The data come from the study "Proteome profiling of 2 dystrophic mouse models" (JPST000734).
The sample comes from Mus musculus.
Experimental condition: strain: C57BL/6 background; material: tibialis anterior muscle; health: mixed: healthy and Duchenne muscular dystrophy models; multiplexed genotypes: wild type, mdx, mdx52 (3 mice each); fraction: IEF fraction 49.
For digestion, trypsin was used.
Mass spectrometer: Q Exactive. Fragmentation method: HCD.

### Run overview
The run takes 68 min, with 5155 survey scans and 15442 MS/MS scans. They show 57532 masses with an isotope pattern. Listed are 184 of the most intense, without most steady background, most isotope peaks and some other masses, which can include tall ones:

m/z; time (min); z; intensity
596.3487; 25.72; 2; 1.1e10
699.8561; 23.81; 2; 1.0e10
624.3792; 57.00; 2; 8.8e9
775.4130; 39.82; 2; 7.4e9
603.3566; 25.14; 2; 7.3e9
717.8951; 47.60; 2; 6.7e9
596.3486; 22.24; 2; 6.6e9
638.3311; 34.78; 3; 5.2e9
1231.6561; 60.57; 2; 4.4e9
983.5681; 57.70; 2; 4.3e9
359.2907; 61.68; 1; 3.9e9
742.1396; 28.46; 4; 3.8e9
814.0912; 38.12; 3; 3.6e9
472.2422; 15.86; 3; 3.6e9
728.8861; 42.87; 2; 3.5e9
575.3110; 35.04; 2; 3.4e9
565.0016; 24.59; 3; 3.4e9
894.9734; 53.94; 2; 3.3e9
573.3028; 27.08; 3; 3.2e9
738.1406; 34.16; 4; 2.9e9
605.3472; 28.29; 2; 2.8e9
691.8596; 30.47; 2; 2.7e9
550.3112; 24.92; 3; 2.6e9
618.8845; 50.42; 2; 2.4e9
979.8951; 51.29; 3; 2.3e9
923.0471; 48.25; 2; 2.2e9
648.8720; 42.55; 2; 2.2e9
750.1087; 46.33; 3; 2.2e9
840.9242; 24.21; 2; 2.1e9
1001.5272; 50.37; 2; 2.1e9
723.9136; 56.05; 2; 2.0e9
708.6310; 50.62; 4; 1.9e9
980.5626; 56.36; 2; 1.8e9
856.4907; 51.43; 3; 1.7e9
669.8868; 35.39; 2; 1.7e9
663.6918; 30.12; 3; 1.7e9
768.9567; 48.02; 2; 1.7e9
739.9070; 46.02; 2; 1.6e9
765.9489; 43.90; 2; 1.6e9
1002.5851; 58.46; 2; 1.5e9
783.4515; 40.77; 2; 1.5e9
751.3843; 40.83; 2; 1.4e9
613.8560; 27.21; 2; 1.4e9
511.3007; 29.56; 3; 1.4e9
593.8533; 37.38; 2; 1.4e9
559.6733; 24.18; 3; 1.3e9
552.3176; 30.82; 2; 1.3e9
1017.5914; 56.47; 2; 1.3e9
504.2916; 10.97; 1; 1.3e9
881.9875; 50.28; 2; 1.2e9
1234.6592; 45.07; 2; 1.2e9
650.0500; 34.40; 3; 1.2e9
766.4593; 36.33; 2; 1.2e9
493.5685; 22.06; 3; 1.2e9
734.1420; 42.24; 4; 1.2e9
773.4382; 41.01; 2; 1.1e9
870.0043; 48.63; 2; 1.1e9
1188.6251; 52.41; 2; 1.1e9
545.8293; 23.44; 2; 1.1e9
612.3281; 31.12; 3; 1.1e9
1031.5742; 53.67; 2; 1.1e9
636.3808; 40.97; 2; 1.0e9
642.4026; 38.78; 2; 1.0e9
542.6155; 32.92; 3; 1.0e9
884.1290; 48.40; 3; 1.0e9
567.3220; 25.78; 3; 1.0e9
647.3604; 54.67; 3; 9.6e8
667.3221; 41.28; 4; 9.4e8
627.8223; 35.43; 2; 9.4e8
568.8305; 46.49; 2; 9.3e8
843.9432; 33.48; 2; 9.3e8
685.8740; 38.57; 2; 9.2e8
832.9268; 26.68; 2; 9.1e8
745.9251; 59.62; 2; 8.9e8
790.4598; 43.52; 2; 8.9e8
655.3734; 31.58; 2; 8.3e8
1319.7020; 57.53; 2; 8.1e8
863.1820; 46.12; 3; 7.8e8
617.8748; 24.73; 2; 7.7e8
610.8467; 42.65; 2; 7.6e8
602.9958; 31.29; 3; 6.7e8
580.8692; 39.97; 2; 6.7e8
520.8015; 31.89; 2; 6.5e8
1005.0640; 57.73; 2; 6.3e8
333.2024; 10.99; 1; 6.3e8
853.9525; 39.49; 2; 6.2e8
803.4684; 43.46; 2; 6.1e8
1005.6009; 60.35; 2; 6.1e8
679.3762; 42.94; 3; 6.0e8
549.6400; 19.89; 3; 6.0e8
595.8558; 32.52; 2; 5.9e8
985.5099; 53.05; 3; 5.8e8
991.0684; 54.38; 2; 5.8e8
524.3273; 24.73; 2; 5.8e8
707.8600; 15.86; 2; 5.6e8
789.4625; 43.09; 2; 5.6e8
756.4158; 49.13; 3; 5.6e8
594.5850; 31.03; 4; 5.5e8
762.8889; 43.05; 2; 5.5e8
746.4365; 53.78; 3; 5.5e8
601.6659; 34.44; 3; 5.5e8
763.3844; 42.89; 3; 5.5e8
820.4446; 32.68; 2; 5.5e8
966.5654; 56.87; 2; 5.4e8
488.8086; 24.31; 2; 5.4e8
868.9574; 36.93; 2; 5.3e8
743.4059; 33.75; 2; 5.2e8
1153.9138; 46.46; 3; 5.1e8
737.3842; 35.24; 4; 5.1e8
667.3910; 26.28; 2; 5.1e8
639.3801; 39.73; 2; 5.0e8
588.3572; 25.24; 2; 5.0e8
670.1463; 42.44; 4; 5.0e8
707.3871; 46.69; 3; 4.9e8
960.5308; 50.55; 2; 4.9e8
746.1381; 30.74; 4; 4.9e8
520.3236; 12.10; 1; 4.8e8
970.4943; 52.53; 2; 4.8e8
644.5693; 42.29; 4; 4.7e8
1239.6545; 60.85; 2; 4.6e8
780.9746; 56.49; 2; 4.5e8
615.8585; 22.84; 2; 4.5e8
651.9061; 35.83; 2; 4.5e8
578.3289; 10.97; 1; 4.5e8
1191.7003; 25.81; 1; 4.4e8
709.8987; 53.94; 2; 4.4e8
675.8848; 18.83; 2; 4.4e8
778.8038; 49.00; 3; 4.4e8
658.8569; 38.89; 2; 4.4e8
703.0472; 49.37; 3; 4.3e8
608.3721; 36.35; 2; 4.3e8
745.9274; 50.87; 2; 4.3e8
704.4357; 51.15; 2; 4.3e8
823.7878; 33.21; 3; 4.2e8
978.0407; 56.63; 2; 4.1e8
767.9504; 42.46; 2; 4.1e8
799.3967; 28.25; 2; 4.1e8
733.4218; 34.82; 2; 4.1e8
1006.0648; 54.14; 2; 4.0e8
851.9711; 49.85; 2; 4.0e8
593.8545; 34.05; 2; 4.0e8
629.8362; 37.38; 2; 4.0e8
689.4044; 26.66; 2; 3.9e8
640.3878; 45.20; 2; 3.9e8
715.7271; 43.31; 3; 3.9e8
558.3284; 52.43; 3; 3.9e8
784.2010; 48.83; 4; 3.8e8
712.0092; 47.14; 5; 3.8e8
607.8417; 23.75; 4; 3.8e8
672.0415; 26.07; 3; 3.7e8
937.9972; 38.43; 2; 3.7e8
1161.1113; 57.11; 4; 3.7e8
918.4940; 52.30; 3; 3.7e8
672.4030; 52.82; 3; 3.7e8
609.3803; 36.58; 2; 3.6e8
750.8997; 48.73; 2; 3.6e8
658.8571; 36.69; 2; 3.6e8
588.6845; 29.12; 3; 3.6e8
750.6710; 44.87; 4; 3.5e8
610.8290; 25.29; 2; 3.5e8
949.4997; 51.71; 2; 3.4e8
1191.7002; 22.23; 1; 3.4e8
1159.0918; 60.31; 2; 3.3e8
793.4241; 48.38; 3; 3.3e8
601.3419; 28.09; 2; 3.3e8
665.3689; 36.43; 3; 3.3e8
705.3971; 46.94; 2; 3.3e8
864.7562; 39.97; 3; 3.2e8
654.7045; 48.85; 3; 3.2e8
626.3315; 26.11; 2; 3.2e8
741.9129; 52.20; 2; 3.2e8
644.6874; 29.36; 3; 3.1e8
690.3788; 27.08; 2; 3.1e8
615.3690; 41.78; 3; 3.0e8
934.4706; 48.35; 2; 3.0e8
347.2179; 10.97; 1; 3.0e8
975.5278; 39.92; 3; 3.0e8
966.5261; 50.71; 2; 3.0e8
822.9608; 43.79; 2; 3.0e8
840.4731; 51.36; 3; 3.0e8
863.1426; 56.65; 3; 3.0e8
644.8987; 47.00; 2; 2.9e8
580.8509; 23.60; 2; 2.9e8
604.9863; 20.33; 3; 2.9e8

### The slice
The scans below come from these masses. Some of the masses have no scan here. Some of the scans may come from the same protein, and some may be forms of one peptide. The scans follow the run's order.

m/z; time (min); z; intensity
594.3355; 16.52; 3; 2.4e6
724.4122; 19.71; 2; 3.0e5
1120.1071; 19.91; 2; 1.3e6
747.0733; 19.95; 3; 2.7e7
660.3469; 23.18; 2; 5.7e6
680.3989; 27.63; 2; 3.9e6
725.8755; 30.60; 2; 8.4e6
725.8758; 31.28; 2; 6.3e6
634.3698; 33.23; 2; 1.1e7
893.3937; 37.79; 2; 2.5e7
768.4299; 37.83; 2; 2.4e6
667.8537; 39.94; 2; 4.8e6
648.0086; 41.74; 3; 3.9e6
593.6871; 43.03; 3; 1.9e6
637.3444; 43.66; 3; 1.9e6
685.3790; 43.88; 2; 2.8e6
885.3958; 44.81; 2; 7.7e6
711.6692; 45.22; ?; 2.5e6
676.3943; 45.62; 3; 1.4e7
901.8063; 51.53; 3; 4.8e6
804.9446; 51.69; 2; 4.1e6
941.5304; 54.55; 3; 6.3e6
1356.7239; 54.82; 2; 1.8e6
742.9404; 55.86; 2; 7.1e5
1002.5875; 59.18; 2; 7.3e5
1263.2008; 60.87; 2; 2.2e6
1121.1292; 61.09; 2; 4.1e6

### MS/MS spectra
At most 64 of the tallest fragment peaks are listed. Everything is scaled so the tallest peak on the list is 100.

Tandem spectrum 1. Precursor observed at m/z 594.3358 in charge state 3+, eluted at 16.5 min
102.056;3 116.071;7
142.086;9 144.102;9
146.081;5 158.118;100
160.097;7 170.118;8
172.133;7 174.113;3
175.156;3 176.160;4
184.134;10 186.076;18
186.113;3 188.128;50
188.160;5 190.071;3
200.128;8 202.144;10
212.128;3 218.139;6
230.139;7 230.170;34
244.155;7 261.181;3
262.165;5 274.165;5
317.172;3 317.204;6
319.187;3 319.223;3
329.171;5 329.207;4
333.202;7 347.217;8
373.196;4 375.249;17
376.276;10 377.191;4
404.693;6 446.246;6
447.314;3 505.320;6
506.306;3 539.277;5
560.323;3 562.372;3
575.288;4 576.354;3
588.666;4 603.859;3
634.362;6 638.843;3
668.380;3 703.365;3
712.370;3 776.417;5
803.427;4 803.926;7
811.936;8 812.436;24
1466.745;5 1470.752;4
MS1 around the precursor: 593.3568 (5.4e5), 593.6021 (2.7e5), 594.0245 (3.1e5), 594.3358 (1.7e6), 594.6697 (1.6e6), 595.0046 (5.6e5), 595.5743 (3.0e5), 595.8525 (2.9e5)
Candidate peptides:
  (tmt)-SEENTK(tmt)EEK(tmt): 0.90
From: Hsc70-interacting protein (St13, Q99L47)
Marked peaks: [(230.170, "whole tag"), (376.276, "y1"), (244.155, "y2-H2O++"), (317.204, "b1"), (446.246, "b2"), (505.320, "y2"), (634.362, "y3"), (575.288, "b3"), (588.666, "precursor-NH3+++"), (638.843, "b7++"), (102.056, "Imm-E"), (603.859, "y6++"), (668.380, "y7++"), (703.365, "b8++")]

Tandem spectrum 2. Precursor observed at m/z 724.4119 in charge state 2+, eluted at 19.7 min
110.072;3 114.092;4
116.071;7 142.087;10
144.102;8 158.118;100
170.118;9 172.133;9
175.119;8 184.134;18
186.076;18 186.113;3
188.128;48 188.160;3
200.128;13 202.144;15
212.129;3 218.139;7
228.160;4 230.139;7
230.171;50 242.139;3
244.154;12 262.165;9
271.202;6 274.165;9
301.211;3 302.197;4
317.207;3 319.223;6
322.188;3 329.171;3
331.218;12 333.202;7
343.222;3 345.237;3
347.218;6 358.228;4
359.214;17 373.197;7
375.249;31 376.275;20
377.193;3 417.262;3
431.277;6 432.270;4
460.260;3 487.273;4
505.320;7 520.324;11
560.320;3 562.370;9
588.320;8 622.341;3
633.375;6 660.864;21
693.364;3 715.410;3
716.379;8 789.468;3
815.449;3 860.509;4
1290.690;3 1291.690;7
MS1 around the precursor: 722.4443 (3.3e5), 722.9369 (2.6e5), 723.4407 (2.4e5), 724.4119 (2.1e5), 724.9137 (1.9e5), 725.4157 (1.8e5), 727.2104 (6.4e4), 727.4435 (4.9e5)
Candidate peptides:
  (tmt)-ETQAGVQEK(tmt): 0.99
From: Centrosomal protein of 104 kDa (Cep104, Q80V31)
Marked peaks: [(230.171, "whole tag"), (376.275, "y1"), (359.214, "b1"), (331.218, "a1"), (716.379, "b5"), (588.320, "b3"), (505.320, "y2"), (633.375, "y3"), (432.270, "a2"), (860.509, "y6"), (460.260, "b2"), (560.320, "a3"), (789.468, "y5"), (715.410, "precursor-H2O++"), (815.449, "b6")]

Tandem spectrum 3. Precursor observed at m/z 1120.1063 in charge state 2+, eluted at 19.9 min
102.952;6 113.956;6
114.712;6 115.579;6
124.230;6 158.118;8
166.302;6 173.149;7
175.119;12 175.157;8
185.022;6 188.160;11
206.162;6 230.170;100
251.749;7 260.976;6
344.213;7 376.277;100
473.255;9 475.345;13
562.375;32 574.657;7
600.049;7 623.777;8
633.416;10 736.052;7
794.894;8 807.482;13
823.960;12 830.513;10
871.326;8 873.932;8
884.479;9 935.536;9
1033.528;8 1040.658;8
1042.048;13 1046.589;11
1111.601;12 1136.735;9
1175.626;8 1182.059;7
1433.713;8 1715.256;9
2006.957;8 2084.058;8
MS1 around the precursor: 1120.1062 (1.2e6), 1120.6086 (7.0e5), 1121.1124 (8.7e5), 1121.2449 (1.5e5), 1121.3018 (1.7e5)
Candidate peptides:
  (tmt)-NEK(tmt)SEEEQSSASVK(tmt): 0.99
From: Heterogeneous nuclear ribonucleoproteins C1/C2 (Hnrnpc, Q9Z204)
Marked peaks: [(376.277, "y1"), (230.170, "whole tag"), (562.375, "y3"), (475.345, "y2"), (807.482, "y6"), (1111.601, "precursor-NH3++"), (1046.589, "b5"), (633.416, "y4"), (830.513, "b3"), (473.255, "b2"), (935.536, "y7"), (873.932, "b12-H2O++"), (794.894, "b10-H2O++"), (1175.626, "b6"), (344.213, "b1")]

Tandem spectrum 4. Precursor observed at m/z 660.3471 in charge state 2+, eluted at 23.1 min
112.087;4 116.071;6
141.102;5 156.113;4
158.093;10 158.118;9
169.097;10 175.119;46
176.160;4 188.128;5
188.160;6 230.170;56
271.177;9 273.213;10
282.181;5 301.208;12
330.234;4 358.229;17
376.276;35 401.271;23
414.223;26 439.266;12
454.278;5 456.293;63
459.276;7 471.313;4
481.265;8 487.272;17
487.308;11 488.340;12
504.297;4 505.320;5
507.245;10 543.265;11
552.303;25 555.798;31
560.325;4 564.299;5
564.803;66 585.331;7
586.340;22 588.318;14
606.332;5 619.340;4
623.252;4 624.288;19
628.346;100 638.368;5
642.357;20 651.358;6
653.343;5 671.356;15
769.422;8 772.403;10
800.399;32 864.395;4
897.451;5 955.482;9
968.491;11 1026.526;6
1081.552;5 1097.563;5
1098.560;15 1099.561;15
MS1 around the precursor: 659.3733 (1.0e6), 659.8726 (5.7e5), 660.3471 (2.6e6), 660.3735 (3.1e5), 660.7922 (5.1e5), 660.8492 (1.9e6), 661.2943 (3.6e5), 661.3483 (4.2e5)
Candidate peptides:
  (tmt)-AGETM(ox)EPALR: 0.99
From: Uridine-cytidine kinase-like 1 (Uckl1, Q91YL3)
Marked peaks: [(628.346, "precursor-CH4SO++"), (456.293, "y4"), (230.170, "whole tag"), (175.119, "y1"), (800.399, "b6-CH4SO"), (487.272, "b3"), (358.229, "b2"), (671.356, "b5-CH4SO"), (588.318, "b4"), (439.266, "y4-NH3"), (301.208, "b1"), (968.491, "b8-CH4SO"), (158.093, "y1-NH3"), (273.213, "a1"), (271.177, "y2-NH3"), (955.482, "y9-CH4SO"), (769.422, "y7-CH4SO"), (585.331, "y5"), (459.276, "a3"), (282.181, "internal PAL"), (897.451, "b7-CH4SO"), (560.325, "a4"), (864.395, "b6"), (112.087, "Imm-R-NH3"), (330.234, "a2")]

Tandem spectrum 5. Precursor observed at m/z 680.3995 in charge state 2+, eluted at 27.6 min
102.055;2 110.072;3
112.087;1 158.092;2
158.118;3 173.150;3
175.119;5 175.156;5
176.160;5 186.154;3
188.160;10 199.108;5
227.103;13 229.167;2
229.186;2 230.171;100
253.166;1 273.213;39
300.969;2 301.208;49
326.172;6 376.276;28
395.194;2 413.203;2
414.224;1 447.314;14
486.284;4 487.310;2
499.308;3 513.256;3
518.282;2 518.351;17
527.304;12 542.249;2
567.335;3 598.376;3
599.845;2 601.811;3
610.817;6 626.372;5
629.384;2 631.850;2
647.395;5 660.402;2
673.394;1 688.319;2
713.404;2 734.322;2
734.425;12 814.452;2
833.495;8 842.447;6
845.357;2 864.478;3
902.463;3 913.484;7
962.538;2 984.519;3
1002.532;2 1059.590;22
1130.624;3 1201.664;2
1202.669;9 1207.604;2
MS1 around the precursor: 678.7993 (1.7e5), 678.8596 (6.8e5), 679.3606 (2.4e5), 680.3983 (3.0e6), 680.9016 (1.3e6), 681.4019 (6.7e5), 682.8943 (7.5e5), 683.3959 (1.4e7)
Candidate peptides:
  (tmt)-APEVSEAAK(tmt): 0.99
From: Melanoma-associated antigen D1 (Maged2, Q9ER67)
Marked peaks: [(230.171, "whole tag"), (301.208, "b1"), (273.213, "a1"), (376.276, "y1"), (1059.590, "y8"), (518.351, "y3"), (447.314, "y2"), (227.103, "internal PE"), (527.304, "b3"), (734.425, "y5"), (833.495, "y6"), (913.484, "b7"), (326.172, "internal PEV"), (842.447, "b6"), (199.108, "internal PE-CO"), (626.372, "b4"), (647.395, "y4"), (499.308, "a3"), (984.519, "b8"), (598.376, "a4"), (102.055, "Imm-E"), (713.404, "b5"), (962.538, "y7"), (629.384, "y4-H2O"), (413.203, "internal PEVS"), (542.249, "internal PEVSE"), (814.452, "a6")]

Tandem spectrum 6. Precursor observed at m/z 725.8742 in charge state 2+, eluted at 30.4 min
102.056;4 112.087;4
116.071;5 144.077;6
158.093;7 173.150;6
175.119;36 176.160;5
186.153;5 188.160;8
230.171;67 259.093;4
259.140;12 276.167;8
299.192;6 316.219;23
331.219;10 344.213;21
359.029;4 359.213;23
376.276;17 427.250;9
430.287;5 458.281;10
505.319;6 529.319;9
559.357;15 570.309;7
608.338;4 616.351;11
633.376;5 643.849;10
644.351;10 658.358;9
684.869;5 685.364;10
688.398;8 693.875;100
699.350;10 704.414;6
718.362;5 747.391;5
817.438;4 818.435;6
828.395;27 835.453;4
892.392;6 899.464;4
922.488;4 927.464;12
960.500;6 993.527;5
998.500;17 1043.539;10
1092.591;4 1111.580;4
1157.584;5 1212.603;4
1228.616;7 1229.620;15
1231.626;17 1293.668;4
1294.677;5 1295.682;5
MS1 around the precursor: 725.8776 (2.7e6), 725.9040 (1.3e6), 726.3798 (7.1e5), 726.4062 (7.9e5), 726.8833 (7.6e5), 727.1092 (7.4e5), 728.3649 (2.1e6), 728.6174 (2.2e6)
Candidate peptides:
  (tmt)-NM(ox)E(me)EEVAITR: 0.60
  (tmt)-NM(ox)EE(me)EVAITR: 0.30
From: 2-oxoglutarate dehydrogenase complex component E1 (Ogdh, Q60597)
Marked peaks, assuming the first: [(693.875, "precursor-CH4SO++"), (230.171, "whole tag"), (175.119, "y1"), (828.395, "b5-CH4SO"), (316.219, "a1"), (344.213, "b1"), (998.500, "b7-CH4SO"), (559.357, "y5"), (927.464, "b6-CH4SO"), (259.140, "y2-NH3"), (699.350, "b4-CH4SO"), (1043.539, "y9-CH4SO"), (427.250, "b2-CH4SO"), (276.167, "y2"), (688.398, "y6"), (570.309, "b3-CH4SO"), (158.093, "y1-NH3"), (892.392, "b5"), (960.500, "y8"), (1111.580, "b8-CH4SO"), (102.056, "Imm-E"), (112.087, "Imm-R-NH3"), (817.438, "y7")]

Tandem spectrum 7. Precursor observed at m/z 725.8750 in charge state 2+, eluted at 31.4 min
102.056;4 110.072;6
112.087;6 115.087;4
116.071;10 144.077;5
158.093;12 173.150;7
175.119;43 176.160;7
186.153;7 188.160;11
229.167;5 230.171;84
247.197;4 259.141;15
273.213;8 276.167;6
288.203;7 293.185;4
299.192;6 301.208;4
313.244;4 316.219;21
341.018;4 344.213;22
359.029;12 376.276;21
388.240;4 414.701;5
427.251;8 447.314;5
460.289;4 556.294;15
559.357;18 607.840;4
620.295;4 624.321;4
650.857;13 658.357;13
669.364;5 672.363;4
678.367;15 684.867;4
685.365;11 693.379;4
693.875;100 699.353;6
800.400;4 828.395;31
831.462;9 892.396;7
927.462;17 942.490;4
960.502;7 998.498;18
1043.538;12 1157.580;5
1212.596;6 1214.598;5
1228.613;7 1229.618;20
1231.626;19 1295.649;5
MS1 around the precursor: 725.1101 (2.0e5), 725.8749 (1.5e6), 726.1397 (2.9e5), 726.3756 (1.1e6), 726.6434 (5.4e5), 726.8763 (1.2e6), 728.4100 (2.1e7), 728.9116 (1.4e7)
Candidate peptides:
  (tmt)-NM(ox)EEE(me)VAITR: 0.45
  (tmt)-NM(ox)EE(me)EVAITR: 0.40
From: 2-oxoglutarate dehydrogenase complex component E1 (Ogdh, Q60597)
Marked peaks, assuming the first: [(693.875, "precursor-CH4SO++"), (230.171, "whole tag"), (175.119, "y1"), (828.395, "b5-CH4SO"), (344.213, "b1"), (316.219, "a1"), (559.357, "y5"), (998.498, "b7-CH4SO"), (927.462, "b6-CH4SO"), (259.141, "y2-NH3"), (556.294, "b3-CH4SO"), (1043.538, "y9-CH4SO"), (158.093, "y1-NH3"), (831.462, "y7"), (427.251, "b2-CH4SO"), (892.396, "b5"), (960.502, "y8"), (276.167, "y2"), (112.087, "Imm-R-NH3"), (1157.580, "b8-H2O"), (460.289, "y4"), (942.490, "y8-H2O"), (102.056, "Imm-E"), (620.295, "b3")]

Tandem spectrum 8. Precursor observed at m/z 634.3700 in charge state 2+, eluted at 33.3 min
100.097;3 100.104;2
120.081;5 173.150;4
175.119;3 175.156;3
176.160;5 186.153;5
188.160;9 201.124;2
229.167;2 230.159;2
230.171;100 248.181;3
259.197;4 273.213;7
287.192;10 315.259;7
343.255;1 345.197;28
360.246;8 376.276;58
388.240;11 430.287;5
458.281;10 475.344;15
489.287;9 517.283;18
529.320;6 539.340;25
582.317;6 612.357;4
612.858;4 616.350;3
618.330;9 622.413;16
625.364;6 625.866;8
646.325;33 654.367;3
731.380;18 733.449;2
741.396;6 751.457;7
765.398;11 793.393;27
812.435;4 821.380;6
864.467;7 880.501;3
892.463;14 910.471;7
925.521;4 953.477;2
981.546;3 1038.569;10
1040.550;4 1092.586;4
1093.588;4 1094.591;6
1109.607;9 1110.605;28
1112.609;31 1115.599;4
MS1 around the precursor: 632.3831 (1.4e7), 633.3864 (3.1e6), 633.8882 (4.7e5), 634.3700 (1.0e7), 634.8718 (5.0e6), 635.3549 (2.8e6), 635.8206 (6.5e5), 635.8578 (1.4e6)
Candidate peptides:
  (tmt)-GTEEFVK(tmt): 0.99
From: Sodium channel regulatory subunit beta-1 (Scn1b, P97952)
Marked peaks: [(230.171, "whole tag"), (376.276, "y1"), (646.325, "b4"), (793.393, "b5"), (517.283, "b3"), (622.413, "y3"), (475.344, "y2"), (892.463, "b6"), (765.398, "a5"), (388.240, "b2"), (287.192, "b1"), (489.287, "a3"), (618.330, "a4"), (625.866, "precursor-H2O++ isotope"), (360.246, "a2"), (751.457, "y4"), (864.467, "a6"), (625.364, "precursor-H2O++"), (120.081, "Imm-F"), (259.197, "a1"), (880.501, "y5"), (981.546, "y6"), (733.449, "y4-H2O")]
Probably co-isolated: (tmt)-DIASDYK(tmt), 2+, precursor 635.36. Ions: b2 458.281, b3 529.320, y2 539.340, b4 616.350, y3 654.367, b5 731.380, y4 741.396, y5 812.435, y6 925.521

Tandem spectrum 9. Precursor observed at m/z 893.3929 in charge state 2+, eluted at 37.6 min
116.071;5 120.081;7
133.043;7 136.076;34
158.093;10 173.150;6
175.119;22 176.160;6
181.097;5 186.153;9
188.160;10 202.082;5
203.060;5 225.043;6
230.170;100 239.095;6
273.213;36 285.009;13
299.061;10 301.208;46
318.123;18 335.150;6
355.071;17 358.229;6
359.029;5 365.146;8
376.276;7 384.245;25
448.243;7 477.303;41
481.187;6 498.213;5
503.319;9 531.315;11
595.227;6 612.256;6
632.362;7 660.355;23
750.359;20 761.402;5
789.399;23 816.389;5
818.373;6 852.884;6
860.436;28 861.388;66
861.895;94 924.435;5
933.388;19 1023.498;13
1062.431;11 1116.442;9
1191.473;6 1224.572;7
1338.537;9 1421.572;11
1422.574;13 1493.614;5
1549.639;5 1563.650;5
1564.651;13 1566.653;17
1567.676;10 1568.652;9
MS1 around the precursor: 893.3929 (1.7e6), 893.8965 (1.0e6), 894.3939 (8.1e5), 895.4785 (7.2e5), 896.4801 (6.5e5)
Candidate peptides:
  (tmt)-AM(ox)FEEAYSNYC(cam)R: 0.99
From: Atypical kinase COQ8A, mitochondrial (Coq8a, Q60936)
Marked peaks: [(230.170, "whole tag"), (861.895, "precursor-CH4SO++ isotope"), (861.388, "precursor-CH4SO++"), (301.208, "b1"), (273.213, "a1"), (136.076, "Imm-Y"), (860.436, "b6-CH4SO"), (384.245, "b2-CH4SO"), (789.399, "b5-CH4SO"), (660.355, "b4-CH4SO"), (175.119, "y1"), (933.388, "y7"), (318.123, "y2-NH3"), (1023.498, "b7-CH4SO"), (1422.574, "y11-CH4SO isotope"), (1062.431, "y8"), (1421.572, "y11-CH4SO"), (531.315, "b3-CH4SO"), (158.093, "y1-NH3"), (1338.537, "y10"), (365.146, "internal YSN"), (133.043, "Imm-C(cam)"), (120.081, "Imm-F"), (448.243, "b2"), (1224.572, "b9-CH4SO"), (335.150, "y2"), (612.256, "y4"), (481.187, "y3-NH3"), (1191.473, "y9"), (595.227, "y4-NH3"), (924.435, "b6"), (498.213, "y3")]

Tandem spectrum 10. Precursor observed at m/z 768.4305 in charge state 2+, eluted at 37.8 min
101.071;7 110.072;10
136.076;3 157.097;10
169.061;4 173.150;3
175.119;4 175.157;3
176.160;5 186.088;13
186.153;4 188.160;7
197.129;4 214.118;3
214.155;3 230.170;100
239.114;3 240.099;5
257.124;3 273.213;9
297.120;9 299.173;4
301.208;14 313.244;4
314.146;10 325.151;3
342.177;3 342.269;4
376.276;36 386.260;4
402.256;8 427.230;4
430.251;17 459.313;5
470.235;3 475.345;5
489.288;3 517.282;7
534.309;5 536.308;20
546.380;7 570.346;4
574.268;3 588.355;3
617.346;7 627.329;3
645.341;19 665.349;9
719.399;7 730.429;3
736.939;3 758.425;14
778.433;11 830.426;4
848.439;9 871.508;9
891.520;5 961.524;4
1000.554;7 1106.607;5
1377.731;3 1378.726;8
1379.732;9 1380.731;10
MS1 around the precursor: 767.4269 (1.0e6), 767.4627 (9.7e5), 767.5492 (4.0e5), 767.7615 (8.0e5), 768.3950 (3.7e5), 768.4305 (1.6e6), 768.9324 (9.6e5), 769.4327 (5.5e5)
Candidate peptides:
  (tmt)-AESQLLEC(cam)K(tmt): 0.99
From: Nucleoprotein TPR (Tpr, F6ZDS4)
Marked peaks: [(230.170, "whole tag"), (376.276, "y1"), (536.308, "y2"), (645.341, "b4"), (430.251, "b2"), (758.425, "b5"), (301.208, "b1"), (778.433, "y4"), (273.213, "a1"), (665.349, "y3"), (871.508, "b6"), (402.256, "a2"), (517.282, "b3"), (101.071, "Imm-Q"), (617.346, "a4"), (1000.554, "b7"), (891.520, "y5"), (1106.607, "y7"), (627.329, "b4-H2O"), (730.429, "a5"), (489.288, "a3")]

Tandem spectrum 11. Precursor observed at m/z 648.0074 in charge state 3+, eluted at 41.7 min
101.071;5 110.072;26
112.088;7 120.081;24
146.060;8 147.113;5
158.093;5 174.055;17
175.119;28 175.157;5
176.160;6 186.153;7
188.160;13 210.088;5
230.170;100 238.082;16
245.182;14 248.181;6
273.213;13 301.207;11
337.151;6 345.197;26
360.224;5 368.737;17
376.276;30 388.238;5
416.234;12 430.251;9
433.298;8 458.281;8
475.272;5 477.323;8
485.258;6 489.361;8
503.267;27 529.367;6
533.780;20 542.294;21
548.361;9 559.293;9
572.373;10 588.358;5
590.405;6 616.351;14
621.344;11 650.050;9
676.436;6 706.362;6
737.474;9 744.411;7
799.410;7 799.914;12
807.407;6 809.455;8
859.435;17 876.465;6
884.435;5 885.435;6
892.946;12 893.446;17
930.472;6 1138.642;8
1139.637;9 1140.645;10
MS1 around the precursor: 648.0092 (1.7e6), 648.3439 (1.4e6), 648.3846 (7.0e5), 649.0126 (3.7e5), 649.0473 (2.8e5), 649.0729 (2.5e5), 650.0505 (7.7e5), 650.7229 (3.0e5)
Candidate peptides:
  (tmt)-DASLQDW(diox)EFGK(tmt)R: 0.85
From: 182 kDa tankyrase-1-binding protein (Tnks1bp1, P58871)
Marked peaks: [(230.170, "whole tag"), (175.119, "y1"), (503.267, "b3"), (345.197, "b1"), (120.081, "Imm-F"), (542.294, "y6++"), (533.780, "y6-NH3++"), (368.737, "y4++"), (859.435, "b6"), (616.351, "b4"), (799.914, "y11++ isotope"), (416.234, "b2"), (572.373, "y3-NH3"), (112.088, "Imm-R-NH3"), (744.411, "b5"), (799.410, "y11++"), (485.258, "b3-H2O"), (475.272, "a3"), (588.358, "a4"), (360.224, "y4-NH3++"), (101.071, "Imm-Q"), (388.238, "a2"), (158.093, "y1-NH3")]

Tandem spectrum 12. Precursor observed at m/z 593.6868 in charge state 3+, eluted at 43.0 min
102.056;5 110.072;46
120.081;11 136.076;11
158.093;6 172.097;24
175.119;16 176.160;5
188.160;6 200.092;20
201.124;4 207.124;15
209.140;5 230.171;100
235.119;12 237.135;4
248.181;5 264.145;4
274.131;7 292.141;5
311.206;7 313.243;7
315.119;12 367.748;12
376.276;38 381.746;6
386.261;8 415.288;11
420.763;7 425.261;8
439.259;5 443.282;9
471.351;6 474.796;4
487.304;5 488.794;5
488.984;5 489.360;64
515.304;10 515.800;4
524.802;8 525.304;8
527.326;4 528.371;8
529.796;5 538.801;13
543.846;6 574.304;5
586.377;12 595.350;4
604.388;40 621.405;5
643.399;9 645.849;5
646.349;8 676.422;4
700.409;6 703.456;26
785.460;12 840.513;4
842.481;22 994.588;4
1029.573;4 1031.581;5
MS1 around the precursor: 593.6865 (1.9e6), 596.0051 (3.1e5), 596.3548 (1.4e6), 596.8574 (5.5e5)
Candidate peptides:
  (tmt)-VDLK(succ)GPHVDLK(tmt): 0.90
From: AHNAK nucleoprotein 2 (Ahnak2, A0A7N9VR94)
Marked peaks: [(230.171, "whole tag"), (489.360, "y2"), (110.072, "Imm-H"), (604.388, "y3"), (376.276, "y1"), (703.456, "y4"), (842.481, "b5"), (538.801, "b7++"), (586.377, "y3-H2O"), (785.460, "b4"), (420.763, "y5++"), (471.351, "y2-H2O"), (529.796, "b7-H2O++"), (292.141, "internal GPH"), (645.849, "b9++"), (488.794, "y7-H2O++"), (840.513, "y5"), (994.588, "y7")]

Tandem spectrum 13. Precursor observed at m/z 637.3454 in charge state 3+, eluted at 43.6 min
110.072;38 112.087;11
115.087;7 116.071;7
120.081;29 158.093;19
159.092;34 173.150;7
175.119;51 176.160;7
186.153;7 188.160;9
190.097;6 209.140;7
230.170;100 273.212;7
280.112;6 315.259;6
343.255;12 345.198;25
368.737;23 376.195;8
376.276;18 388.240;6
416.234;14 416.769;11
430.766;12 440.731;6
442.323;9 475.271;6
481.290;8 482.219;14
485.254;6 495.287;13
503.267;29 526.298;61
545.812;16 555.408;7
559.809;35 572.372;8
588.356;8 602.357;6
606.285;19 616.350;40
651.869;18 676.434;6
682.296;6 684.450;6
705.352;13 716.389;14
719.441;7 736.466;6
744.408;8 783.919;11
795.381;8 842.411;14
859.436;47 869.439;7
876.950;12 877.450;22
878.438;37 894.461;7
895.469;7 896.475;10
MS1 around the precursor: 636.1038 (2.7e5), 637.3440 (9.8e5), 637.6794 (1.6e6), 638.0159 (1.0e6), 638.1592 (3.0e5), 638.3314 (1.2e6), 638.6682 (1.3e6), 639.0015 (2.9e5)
Relative to scan 11, the neutral mass is about 31.99 Da lighter. The peaks in common include scan 11's b1, b2, b3, b4, b5, b6, y1 and y4++. Shifted by that mass, divided by the ion's charge: that scan's y6++ to 526.298.
Candidate peptides:
  (tmt)-DASLQDWEFGK(tmt)R: 0.99
From: 182 kDa tankyrase-1-binding protein (Tnks1bp1, P58871)
Marked peaks: [(230.170, "whole tag"), (526.298, "y6++"), (175.119, "y1"), (859.436, "b6"), (616.350, "b4"), (159.092, "Imm-W"), (503.267, "b3"), (120.081, "Imm-F"), (345.198, "b1"), (368.737, "y4++"), (158.093, "y1-NH3"), (416.234, "b2"), (842.411, "b6-NH3"), (112.087, "Imm-R-NH3"), (572.372, "y3-NH3"), (588.356, "a4"), (744.408, "b5"), (719.441, "y4-NH3"), (485.254, "b3-H2O"), (475.271, "a3"), (736.466, "y4"), (388.240, "a2")]

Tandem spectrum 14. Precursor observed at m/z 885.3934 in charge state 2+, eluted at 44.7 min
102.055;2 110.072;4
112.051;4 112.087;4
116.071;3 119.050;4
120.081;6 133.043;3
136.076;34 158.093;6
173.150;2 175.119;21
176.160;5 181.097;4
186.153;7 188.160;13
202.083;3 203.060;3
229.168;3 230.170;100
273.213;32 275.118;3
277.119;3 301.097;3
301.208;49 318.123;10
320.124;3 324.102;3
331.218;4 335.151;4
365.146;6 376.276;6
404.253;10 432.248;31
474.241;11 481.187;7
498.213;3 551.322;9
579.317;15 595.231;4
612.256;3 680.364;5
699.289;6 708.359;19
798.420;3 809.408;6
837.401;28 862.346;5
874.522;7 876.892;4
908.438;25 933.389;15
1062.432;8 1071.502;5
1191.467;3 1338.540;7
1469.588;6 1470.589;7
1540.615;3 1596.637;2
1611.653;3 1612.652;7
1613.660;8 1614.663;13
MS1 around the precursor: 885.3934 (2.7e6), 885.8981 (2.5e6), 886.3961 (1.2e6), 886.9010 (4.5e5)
Compared with scan 9, this peptide measures about 16.00 Da lighter. Recurring here: that scan's y1, y2, y3, y4, y7, y8, y9 and y10. Shifted by that mass: scan 9's b2 to 432.248, b6 to 908.438.
Candidate peptides:
  (tmt)-AMFEEAYSNYC(cam)R: 0.99
From: Atypical kinase COQ8A, mitochondrial (Coq8a, Q60936)
Marked peaks: [(230.170, "whole tag"), (301.208, "b1"), (136.076, "Imm-Y"), (273.213, "a1"), (432.248, "b2"), (837.401, "b5"), (908.438, "b6"), (175.119, "y1"), (708.359, "b4"), (933.389, "y7"), (579.317, "b3"), (318.123, "y2-NH3"), (404.253, "a2"), (551.322, "a3"), (1062.432, "y8"), (1470.589, "y11 isotope"), (481.187, "y3-NH3"), (1338.540, "y10"), (120.081, "Imm-F"), (1469.588, "y11"), (809.408, "a5"), (158.093, "y1-NH3"), (365.146, "internal YSN"), (699.289, "y5"), (680.364, "a4"), (1071.502, "b7"), (862.346, "y6"), (335.151, "y2"), (595.231, "y4-NH3"), (112.087, "Imm-R-NH3"), (498.213, "y3"), (202.083, "internal SN"), (612.256, "y4"), (1191.467, "y9"), (133.043, "Imm-C(cam)"), (277.119, "internal FE"), (324.102, "internal YC(cam)"), (102.055, "Imm-E")]

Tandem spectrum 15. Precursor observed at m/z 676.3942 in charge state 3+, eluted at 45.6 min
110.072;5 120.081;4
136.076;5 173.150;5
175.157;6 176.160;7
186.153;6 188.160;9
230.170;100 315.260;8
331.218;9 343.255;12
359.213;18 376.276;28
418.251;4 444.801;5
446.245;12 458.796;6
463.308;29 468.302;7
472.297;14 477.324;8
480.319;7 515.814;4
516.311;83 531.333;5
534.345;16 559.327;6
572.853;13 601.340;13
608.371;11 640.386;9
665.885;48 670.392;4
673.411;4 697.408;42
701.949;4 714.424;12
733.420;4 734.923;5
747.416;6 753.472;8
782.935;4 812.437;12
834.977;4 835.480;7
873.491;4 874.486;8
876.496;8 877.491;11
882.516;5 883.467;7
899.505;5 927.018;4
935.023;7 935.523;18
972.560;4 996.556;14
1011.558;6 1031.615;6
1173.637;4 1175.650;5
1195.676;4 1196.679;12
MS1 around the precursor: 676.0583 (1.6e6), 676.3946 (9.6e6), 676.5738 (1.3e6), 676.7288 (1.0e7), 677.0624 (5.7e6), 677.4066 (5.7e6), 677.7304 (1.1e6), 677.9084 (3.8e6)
Candidate peptides:
  (tmt)-ESIK(tmt)DLADYASK(tmt): 0.99
From: Ubiquitin conjugation factor E4 (Ube4a, G3X9Y5)
Marked peaks: [(230.170, "whole tag"), (516.311, "b5++"), (665.885, "b8++"), (697.408, "y4"), (463.308, "y2"), (376.276, "y1"), (359.213, "b1"), (534.345, "y3"), (996.556, "y7"), (572.853, "b6++"), (812.437, "y5"), (446.245, "b2"), (608.371, "b7++"), (331.218, "a1"), (883.467, "y6"), (835.480, "y11++ isotope"), (559.327, "b3"), (1031.615, "b5"), (458.796, "b4++"), (747.416, "b9++"), (136.076, "Imm-Y"), (531.333, "a3"), (734.923, "y9++"), (834.977, "y11++"), (673.411, "internal SIK(tmt)D"), (670.392, "precursor-H2O+++"), (782.935, "b10++"), (418.251, "a2")]

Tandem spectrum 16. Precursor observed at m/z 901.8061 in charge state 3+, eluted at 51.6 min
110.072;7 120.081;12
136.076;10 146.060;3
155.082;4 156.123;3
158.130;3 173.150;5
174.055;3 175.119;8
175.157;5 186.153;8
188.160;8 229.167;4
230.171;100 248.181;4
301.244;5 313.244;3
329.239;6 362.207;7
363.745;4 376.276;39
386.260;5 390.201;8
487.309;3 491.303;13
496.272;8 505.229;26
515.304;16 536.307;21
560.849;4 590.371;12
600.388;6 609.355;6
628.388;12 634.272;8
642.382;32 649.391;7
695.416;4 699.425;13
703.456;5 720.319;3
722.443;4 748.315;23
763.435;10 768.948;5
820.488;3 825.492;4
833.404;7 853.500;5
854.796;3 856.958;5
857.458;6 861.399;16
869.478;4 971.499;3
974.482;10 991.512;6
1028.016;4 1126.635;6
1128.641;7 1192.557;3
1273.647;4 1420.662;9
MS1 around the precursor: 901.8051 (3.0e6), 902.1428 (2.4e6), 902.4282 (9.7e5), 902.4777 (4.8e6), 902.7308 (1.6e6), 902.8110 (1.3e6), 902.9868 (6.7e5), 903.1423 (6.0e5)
Candidate peptides:
  (tmt)-C(cam)DENILW(diox)LDYK(tmt)NIC(cam)K(tmt): 0.90
From: Pyruvate kinase PKM (Pkm, P52480)
Marked peaks: [(230.171, "whole tag"), (376.276, "y1"), (642.382, "y6++"), (505.229, "b2"), (748.315, "b4"), (536.307, "y2"), (861.399, "b5"), (136.076, "Imm-Y"), (974.482, "b6"), (763.435, "y4"), (1420.662, "b9"), (390.201, "b1"), (634.272, "b3"), (833.404, "a5"), (649.391, "y3"), (362.207, "a1"), (857.458, "y9-NH3++ isotope"), (856.958, "y9-NH3++"), (1028.016, "b12++"), (560.849, "y5++"), (1192.557, "b7"), (720.319, "a4")]

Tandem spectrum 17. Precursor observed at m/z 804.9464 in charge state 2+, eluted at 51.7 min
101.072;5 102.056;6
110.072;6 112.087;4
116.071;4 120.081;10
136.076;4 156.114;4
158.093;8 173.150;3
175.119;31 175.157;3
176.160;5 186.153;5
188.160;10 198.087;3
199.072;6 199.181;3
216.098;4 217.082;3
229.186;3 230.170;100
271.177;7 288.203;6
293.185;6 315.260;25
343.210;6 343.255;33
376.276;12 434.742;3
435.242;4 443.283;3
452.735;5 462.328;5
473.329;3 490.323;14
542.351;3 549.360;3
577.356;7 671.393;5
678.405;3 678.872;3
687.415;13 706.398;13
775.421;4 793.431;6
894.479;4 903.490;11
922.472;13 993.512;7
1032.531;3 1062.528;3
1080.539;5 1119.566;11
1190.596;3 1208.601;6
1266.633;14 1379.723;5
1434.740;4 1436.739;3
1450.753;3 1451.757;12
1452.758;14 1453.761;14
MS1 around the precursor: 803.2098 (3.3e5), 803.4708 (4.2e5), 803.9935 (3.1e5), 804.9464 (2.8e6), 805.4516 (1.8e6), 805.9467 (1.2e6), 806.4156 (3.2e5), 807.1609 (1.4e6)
Candidate peptides:
  (tmt)-LFSESEASQILR: 0.99
From: Ribosomal protein S6 kinase alpha-4 (Rps6ka4, Q9Z2B9)
Marked peaks: [(230.170, "whole tag"), (343.255, "b1"), (175.119, "y1"), (315.260, "a1"), (1266.633, "y11"), (490.323, "b2"), (922.472, "b6"), (687.415, "y6"), (706.398, "b4"), (903.490, "y8"), (1119.566, "y10"), (120.081, "Imm-F"), (158.093, "y1-NH3"), (993.512, "b7"), (577.356, "b3"), (271.177, "y2-NH3"), (199.072, "internal SE-H2O"), (793.431, "b5"), (288.203, "y2"), (1208.601, "b9"), (102.056, "Imm-E"), (101.072, "Imm-Q"), (1080.539, "b8"), (462.328, "a2"), (216.098, "internal SQ"), (775.421, "b5-H2O"), (894.479, "a6"), (112.087, "Imm-R-NH3"), (217.082, "internal SE"), (678.405, "a4"), (1032.531, "y9"), (1190.596, "b9-H2O"), (549.360, "a3"), (1062.528, "b8-H2O"), (198.087, "internal SQ-H2O")]

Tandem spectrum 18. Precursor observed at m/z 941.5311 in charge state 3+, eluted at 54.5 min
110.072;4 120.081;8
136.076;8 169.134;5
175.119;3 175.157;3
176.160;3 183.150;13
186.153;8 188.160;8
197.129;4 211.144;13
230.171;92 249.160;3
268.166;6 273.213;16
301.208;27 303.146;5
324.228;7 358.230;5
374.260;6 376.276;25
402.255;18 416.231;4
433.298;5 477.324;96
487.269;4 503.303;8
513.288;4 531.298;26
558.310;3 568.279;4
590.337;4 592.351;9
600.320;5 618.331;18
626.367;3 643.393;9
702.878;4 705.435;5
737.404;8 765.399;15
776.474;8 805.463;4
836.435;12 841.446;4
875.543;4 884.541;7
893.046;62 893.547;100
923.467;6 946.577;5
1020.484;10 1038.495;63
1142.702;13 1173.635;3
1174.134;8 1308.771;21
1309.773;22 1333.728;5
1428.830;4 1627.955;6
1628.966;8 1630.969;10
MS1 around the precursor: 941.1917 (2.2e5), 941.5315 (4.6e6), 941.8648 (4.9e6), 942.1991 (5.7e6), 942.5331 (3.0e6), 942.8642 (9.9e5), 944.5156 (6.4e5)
Candidate peptides:
  (tmt)-ATESFASDPILYRPVAVALDTK(tmt): 0.99
From: Pyruvate kinase PKM (Pkm, P52480)
Marked peaks: [(893.547, "y14++ isotope"), (477.324, "y2"), (230.171, "whole tag"), (1038.495, "b8"), (893.046, "y14++"), (301.208, "b1"), (531.298, "b3"), (376.276, "y1"), (618.331, "b4"), (402.255, "b2"), (273.213, "a1"), (765.399, "b5"), (183.150, "internal PI-CO"), (1142.702, "y9"), (211.144, "internal PI"), (836.435, "b6"), (1020.484, "b8-H2O"), (643.393, "internal PILYR"), (592.351, "y3"), (776.474, "y5"), (120.081, "Imm-F"), (737.404, "a5"), (503.303, "a3"), (1174.134, "b20++ isotope"), (136.076, "Imm-Y"), (324.228, "internal PIL"), (884.541, "y14-NH3++"), (268.166, "internal PVA"), (374.260, "a2"), (923.467, "b7"), (600.320, "b4-H2O"), (946.577, "y7"), (169.134, "internal PV-CO"), (705.435, "y4"), (590.337, "a4"), (875.543, "y6"), (513.288, "b3-H2O"), (197.129, "internal PV"), (1173.635, "b20++")]

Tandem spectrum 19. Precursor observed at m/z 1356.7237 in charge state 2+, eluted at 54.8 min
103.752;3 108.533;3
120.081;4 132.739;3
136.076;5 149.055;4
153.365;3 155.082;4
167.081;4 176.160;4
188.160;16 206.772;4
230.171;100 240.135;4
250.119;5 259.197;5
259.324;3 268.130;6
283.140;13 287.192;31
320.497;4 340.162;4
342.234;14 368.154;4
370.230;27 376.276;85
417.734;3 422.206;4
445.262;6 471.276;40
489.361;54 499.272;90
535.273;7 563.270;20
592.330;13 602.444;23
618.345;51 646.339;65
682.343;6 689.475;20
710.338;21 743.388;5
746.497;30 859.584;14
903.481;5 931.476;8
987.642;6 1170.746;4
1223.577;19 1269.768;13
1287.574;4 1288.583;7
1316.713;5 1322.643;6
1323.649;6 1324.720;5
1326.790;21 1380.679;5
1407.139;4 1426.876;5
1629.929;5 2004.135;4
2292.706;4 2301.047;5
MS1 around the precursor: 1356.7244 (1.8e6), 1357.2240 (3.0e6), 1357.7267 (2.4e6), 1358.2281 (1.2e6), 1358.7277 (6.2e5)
Candidate peptides:
  (tmt)-GM(ox)EFPSTYEVGPGQQLGSILK(tmt): 0.99
From: Malonyl-CoA-acyl carrier protein transacylase, mitochondrial (Mcat, Q8R3F5)
Marked peaks: [(230.171, "whole tag"), (499.272, "b3-CH4SO"), (376.276, "y1"), (646.339, "b4-CH4SO"), (489.361, "y2"), (287.192, "b1"), (746.497, "y5"), (370.230, "b2-CH4SO"), (602.444, "y3"), (710.338, "b4"), (1326.790, "y11"), (689.475, "y4"), (563.270, "b3"), (1223.577, "b9-CH4SO"), (859.584, "y6"), (283.140, "internal PGQ"), (1269.768, "y10"), (931.476, "b7-CH4SO"), (535.273, "a3"), (1288.583, "b9 isotope"), (1323.649, "b10-CH4SO isotope"), (1322.643, "b10-CH4SO"), (682.343, "a4"), (987.642, "y7"), (259.197, "a1"), (136.076, "Imm-Y"), (743.388, "b5-CH4SO"), (1324.720, "precursor-CH4SO++"), (120.081, "Imm-F"), (1287.574, "b9"), (340.162, "internal GPGQ")]

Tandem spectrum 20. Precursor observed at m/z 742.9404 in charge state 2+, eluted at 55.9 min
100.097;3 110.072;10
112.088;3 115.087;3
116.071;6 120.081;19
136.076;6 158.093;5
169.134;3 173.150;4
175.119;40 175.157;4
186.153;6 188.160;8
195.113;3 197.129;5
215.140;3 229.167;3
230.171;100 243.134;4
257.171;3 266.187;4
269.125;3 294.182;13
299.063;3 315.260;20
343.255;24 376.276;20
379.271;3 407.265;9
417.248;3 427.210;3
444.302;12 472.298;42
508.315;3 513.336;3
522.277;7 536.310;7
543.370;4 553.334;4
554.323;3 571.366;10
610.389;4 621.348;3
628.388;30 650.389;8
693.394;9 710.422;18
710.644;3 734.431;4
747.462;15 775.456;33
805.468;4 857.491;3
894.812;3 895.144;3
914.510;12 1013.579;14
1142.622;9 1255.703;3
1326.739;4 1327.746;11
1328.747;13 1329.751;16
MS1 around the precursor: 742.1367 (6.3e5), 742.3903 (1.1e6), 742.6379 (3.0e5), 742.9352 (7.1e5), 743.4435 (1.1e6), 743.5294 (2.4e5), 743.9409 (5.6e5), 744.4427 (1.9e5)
Candidate peptides:
  (tmt)-LEVGFPPVLER: 0.99
From: Coenzyme Q-binding protein COQ10 homolog B, mitochondrial (Coq10b, Q3THF9)
Marked peaks: [(230.171, "whole tag"), (472.298, "b2"), (175.119, "y1"), (775.456, "b5"), (628.388, "b4"), (343.255, "b1"), (315.260, "a1"), (120.081, "Imm-F"), (710.422, "y6"), (747.462, "a5"), (1013.579, "y9"), (294.182, "internal PPV"), (914.510, "y8"), (444.302, "a2"), (571.366, "b3"), (693.394, "y6-NH3"), (407.265, "internal PPVL"), (1142.622, "y10"), (536.310, "internal PPVLE"), (158.093, "y1-NH3"), (197.129, "internal PV"), (543.370, "a3"), (243.134, "internal LE"), (734.431, "precursor-NH3++"), (169.134, "internal PV-CO"), (112.088, "Imm-R-NH3"), (215.140, "internal LE-CO"), (195.113, "internal PP"), (417.248, "y3"), (857.491, "y7")]

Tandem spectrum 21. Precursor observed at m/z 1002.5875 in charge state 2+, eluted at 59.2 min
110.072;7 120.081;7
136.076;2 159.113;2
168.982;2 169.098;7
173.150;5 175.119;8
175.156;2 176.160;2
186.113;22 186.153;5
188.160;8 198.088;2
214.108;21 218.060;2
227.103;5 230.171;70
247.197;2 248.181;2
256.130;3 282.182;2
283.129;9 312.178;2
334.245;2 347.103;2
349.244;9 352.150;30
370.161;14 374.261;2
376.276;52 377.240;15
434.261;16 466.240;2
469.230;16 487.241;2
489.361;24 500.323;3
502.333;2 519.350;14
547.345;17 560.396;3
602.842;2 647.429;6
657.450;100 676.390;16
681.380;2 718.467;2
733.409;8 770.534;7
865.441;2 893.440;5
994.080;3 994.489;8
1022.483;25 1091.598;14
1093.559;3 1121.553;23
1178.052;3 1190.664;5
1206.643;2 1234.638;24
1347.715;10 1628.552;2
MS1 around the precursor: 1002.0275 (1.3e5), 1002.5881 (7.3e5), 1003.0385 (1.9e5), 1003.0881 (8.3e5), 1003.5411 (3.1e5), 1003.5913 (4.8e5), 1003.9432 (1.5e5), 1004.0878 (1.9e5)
Candidate peptides:
  (tmt)-FGLEGC(cam)EVLIPALK(tmt): 0.99
From: 2-oxoglutarate dehydrogenase complex component E1 (Ogdh, Q60597)
Marked peaks: [(657.450, "y4"), (230.171, "whole tag"), (376.276, "y1"), (1022.483, "b7"), (489.361, "y2"), (1234.638, "b9"), (1121.553, "b8"), (547.345, "b3"), (434.261, "b2"), (676.390, "b4"), (377.240, "b1"), (519.350, "a3"), (1347.715, "b10"), (349.244, "a1"), (733.409, "b5"), (994.489, "a7"), (120.081, "Imm-F"), (770.534, "y5"), (169.098, "internal PA"), (893.440, "b6"), (994.080, "precursor-NH3++"), (560.396, "y3"), (1093.559, "a8"), (218.060, "internal GC(cam)"), (282.182, "internal IPA"), (865.441, "a6"), (1206.643, "a9"), (347.103, "internal EGC(cam)")]

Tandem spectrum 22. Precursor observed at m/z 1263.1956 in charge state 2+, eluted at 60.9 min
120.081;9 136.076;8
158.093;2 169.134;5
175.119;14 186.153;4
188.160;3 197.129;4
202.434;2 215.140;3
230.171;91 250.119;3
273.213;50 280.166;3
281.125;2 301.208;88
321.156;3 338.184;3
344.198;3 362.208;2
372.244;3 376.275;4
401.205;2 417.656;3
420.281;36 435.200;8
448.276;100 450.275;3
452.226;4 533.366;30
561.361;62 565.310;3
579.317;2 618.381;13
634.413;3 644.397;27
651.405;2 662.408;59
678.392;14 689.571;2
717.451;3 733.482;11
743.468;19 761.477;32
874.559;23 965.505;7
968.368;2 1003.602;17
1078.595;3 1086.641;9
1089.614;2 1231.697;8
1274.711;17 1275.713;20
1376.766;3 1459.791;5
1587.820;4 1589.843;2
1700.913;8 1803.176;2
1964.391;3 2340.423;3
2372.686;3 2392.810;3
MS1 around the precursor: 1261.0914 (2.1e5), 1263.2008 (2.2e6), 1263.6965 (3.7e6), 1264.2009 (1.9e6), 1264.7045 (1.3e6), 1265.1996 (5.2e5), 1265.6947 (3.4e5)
Candidate peptides:
  (tmt)-AFITVLEM(ox)TPVLGTEIINYR: 0.99
From: Gephyrin (Gphn, Q8BUV3)
Marked peaks: [(448.276, "b2"), (230.171, "whole tag"), (301.208, "b1"), (561.361, "b3"), (662.408, "b4"), (273.213, "a1"), (420.281, "a2"), (761.477, "b5"), (533.366, "a3"), (644.397, "b4-H2O"), (874.559, "b6"), (1275.713, "y11 isotope"), (743.468, "b5-H2O"), (1274.711, "y11"), (1003.602, "b7"), (175.119, "y1"), (678.392, "y5"), (733.482, "a5"), (120.081, "Imm-F"), (1086.641, "b8-CH4SO"), (136.076, "Imm-Y"), (435.200, "y3-NH3"), (965.505, "y8"), (169.134, "internal PV-CO"), (197.129, "internal PV"), (452.226, "y3"), (338.184, "y2"), (565.310, "y4"), (634.413, "a4"), (344.198, "internal FIT-H2O"), (1078.595, "y9"), (321.156, "y2-NH3"), (215.140, "internal IT"), (401.205, "internal LGTE"), (158.093, "y1-NH3"), (362.208, "internal FIT")]

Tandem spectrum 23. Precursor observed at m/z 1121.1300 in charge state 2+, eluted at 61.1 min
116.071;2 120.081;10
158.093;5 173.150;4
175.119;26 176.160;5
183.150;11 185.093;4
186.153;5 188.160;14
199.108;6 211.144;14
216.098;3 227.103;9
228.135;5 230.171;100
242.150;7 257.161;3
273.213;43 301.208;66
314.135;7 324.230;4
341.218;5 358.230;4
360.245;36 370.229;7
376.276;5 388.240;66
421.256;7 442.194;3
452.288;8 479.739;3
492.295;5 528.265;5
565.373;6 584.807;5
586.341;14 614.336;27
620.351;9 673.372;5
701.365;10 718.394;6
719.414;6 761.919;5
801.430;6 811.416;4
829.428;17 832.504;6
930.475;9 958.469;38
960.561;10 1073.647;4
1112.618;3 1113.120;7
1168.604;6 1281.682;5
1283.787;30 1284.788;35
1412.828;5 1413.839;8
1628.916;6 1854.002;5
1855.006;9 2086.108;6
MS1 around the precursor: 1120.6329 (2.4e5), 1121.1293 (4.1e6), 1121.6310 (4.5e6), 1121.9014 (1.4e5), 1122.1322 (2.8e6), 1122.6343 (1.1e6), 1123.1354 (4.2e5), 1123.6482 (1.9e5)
Candidate peptides:
  (tmt)-ASPESQEPLIQLVQAFVR: 0.99
From: Nucleoporin NUP188 (Nup188, Q6ZQH8)
Marked peaks: [(230.171, "whole tag"), (301.208, "b1"), (388.240, "b2"), (273.213, "a1"), (958.469, "b7"), (360.245, "a2"), (1284.788, "y11 isotope"), (1283.787, "y11"), (614.336, "b4"), (175.119, "y1"), (829.428, "b6"), (211.144, "internal PL"), (586.341, "a4"), (183.150, "internal PL-CO"), (960.561, "y8"), (701.365, "b5"), (120.081, "Imm-F"), (1855.006, "y16 isotope"), (227.103, "internal PE"), (930.475, "a7"), (620.351, "y5"), (452.288, "internal PLIQ"), (1413.839, "y12 isotope"), (242.150, "internal IQ"), (421.256, "y3"), (314.135, "internal SPE"), (370.229, "b2-H2O"), (1113.120, "precursor-NH3++ isotope"), (565.373, "internal PLIQL"), (801.430, "a6"), (1168.604, "b9"), (199.108, "internal PE-CO"), (719.414, "y6"), (832.504, "y7"), (158.093, "y1-NH3"), (1854.002, "y16"), (1412.828, "y12"), (228.135, "internal VQ"), (492.295, "y4"), (1281.682, "b10"), (341.218, "internal QLV"), (673.372, "a5"), (185.093, "internal SP"), (811.416, "b6-H2O"), (324.230, "internal PLI"), (1073.647, "y9"), (257.161, "y2-NH3"), (1112.618, "precursor-NH3++"), (216.098, "internal SQ"), (442.194, "internal PESQ")]

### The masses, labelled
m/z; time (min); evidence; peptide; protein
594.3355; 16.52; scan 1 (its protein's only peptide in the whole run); (tmt)-SEENTK(tmt)EEK(tmt); St13 (rests on one peptide)
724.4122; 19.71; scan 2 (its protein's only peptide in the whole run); (tmt)-ETQAGVQEK(tmt); Cep104 (rests on one peptide)
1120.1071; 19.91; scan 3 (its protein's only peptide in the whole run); (tmt)-NEK(tmt)SEEEQSSASVK(tmt); Hnrnpc (rests on one peptide)
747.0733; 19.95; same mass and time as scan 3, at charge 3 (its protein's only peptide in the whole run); (tmt)-NEK(tmt)SEEEQSSASVK(tmt); Hnrnpc (rests on one peptide)
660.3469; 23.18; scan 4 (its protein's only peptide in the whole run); (tmt)-AGETM(ox)EPALR; Uckl1 (rests on one peptide)
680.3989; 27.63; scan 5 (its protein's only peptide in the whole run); (tmt)-APEVSEAAK(tmt); Maged2 (rests on one peptide)
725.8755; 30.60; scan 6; (tmt)-NM(ox)E(me)EEVAITR (site uncertain); Ogdh
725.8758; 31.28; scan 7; (tmt)-NM(ox)EEE(me)VAITR (site uncertain); Ogdh
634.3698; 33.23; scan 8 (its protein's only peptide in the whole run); (tmt)-GTEEFVK(tmt); Scn1b (rests on one peptide)
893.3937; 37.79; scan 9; (tmt)-AM(ox)FEEAYSNYC(cam)R; Coq8a
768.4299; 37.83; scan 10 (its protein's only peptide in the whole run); (tmt)-AESQLLEC(cam)K(tmt); Tpr (rests on one peptide)
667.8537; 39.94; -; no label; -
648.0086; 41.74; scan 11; (tmt)-DASLQDW(diox)EFGK(tmt)R; Tnks1bp1
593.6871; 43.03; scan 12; (tmt)-VDLK(succ)GPHVDLK(tmt); Ahnak2
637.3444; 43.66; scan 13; (tmt)-DASLQDWEFGK(tmt)R; Tnks1bp1
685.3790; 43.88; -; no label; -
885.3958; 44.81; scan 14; (tmt)-AMFEEAYSNYC(cam)R; Coq8a
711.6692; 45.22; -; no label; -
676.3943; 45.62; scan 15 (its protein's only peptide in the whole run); (tmt)-ESIK(tmt)DLADYASK(tmt); Ube4a (rests on one peptide)
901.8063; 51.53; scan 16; (tmt)-C(cam)DENILW(diox)LDYK(tmt)NIC(cam)K(tmt); Pkm
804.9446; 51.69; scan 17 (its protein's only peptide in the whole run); (tmt)-LFSESEASQILR; Rps6ka4 (rests on one peptide)
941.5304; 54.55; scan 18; (tmt)-ATESFASDPILYRPVAVALDTK(tmt); Pkm
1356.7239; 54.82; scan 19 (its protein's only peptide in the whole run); (tmt)-GM(ox)EFPSTYEVGPGQQLGSILK(tmt); Mcat (rests on one peptide)
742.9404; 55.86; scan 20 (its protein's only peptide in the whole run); (tmt)-LEVGFPPVLER; Coq10b (rests on one peptide)
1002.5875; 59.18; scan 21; (tmt)-FGLEGC(cam)EVLIPALK(tmt); Ogdh
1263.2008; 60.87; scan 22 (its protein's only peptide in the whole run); (tmt)-AFITVLEM(ox)TPVLGTEIINYR; Gphn (rests on one peptide)
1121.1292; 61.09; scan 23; (tmt)-ASPESQEPLIQLVQAFVR; Nup188

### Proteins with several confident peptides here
- Scans 6, 7 and 21: 2 peptides of 2-oxoglutarate dehydrogenase complex component E1 (Ogdh, Q60597). These scans cover residues 278-291 and 920-929 of its 1023 residues.
- Scans 16 and 18: 2 peptides of Pyruvate kinase PKM (Pkm, P52480). These scans cover residues 94-115 and 152-166 of its 531 residues.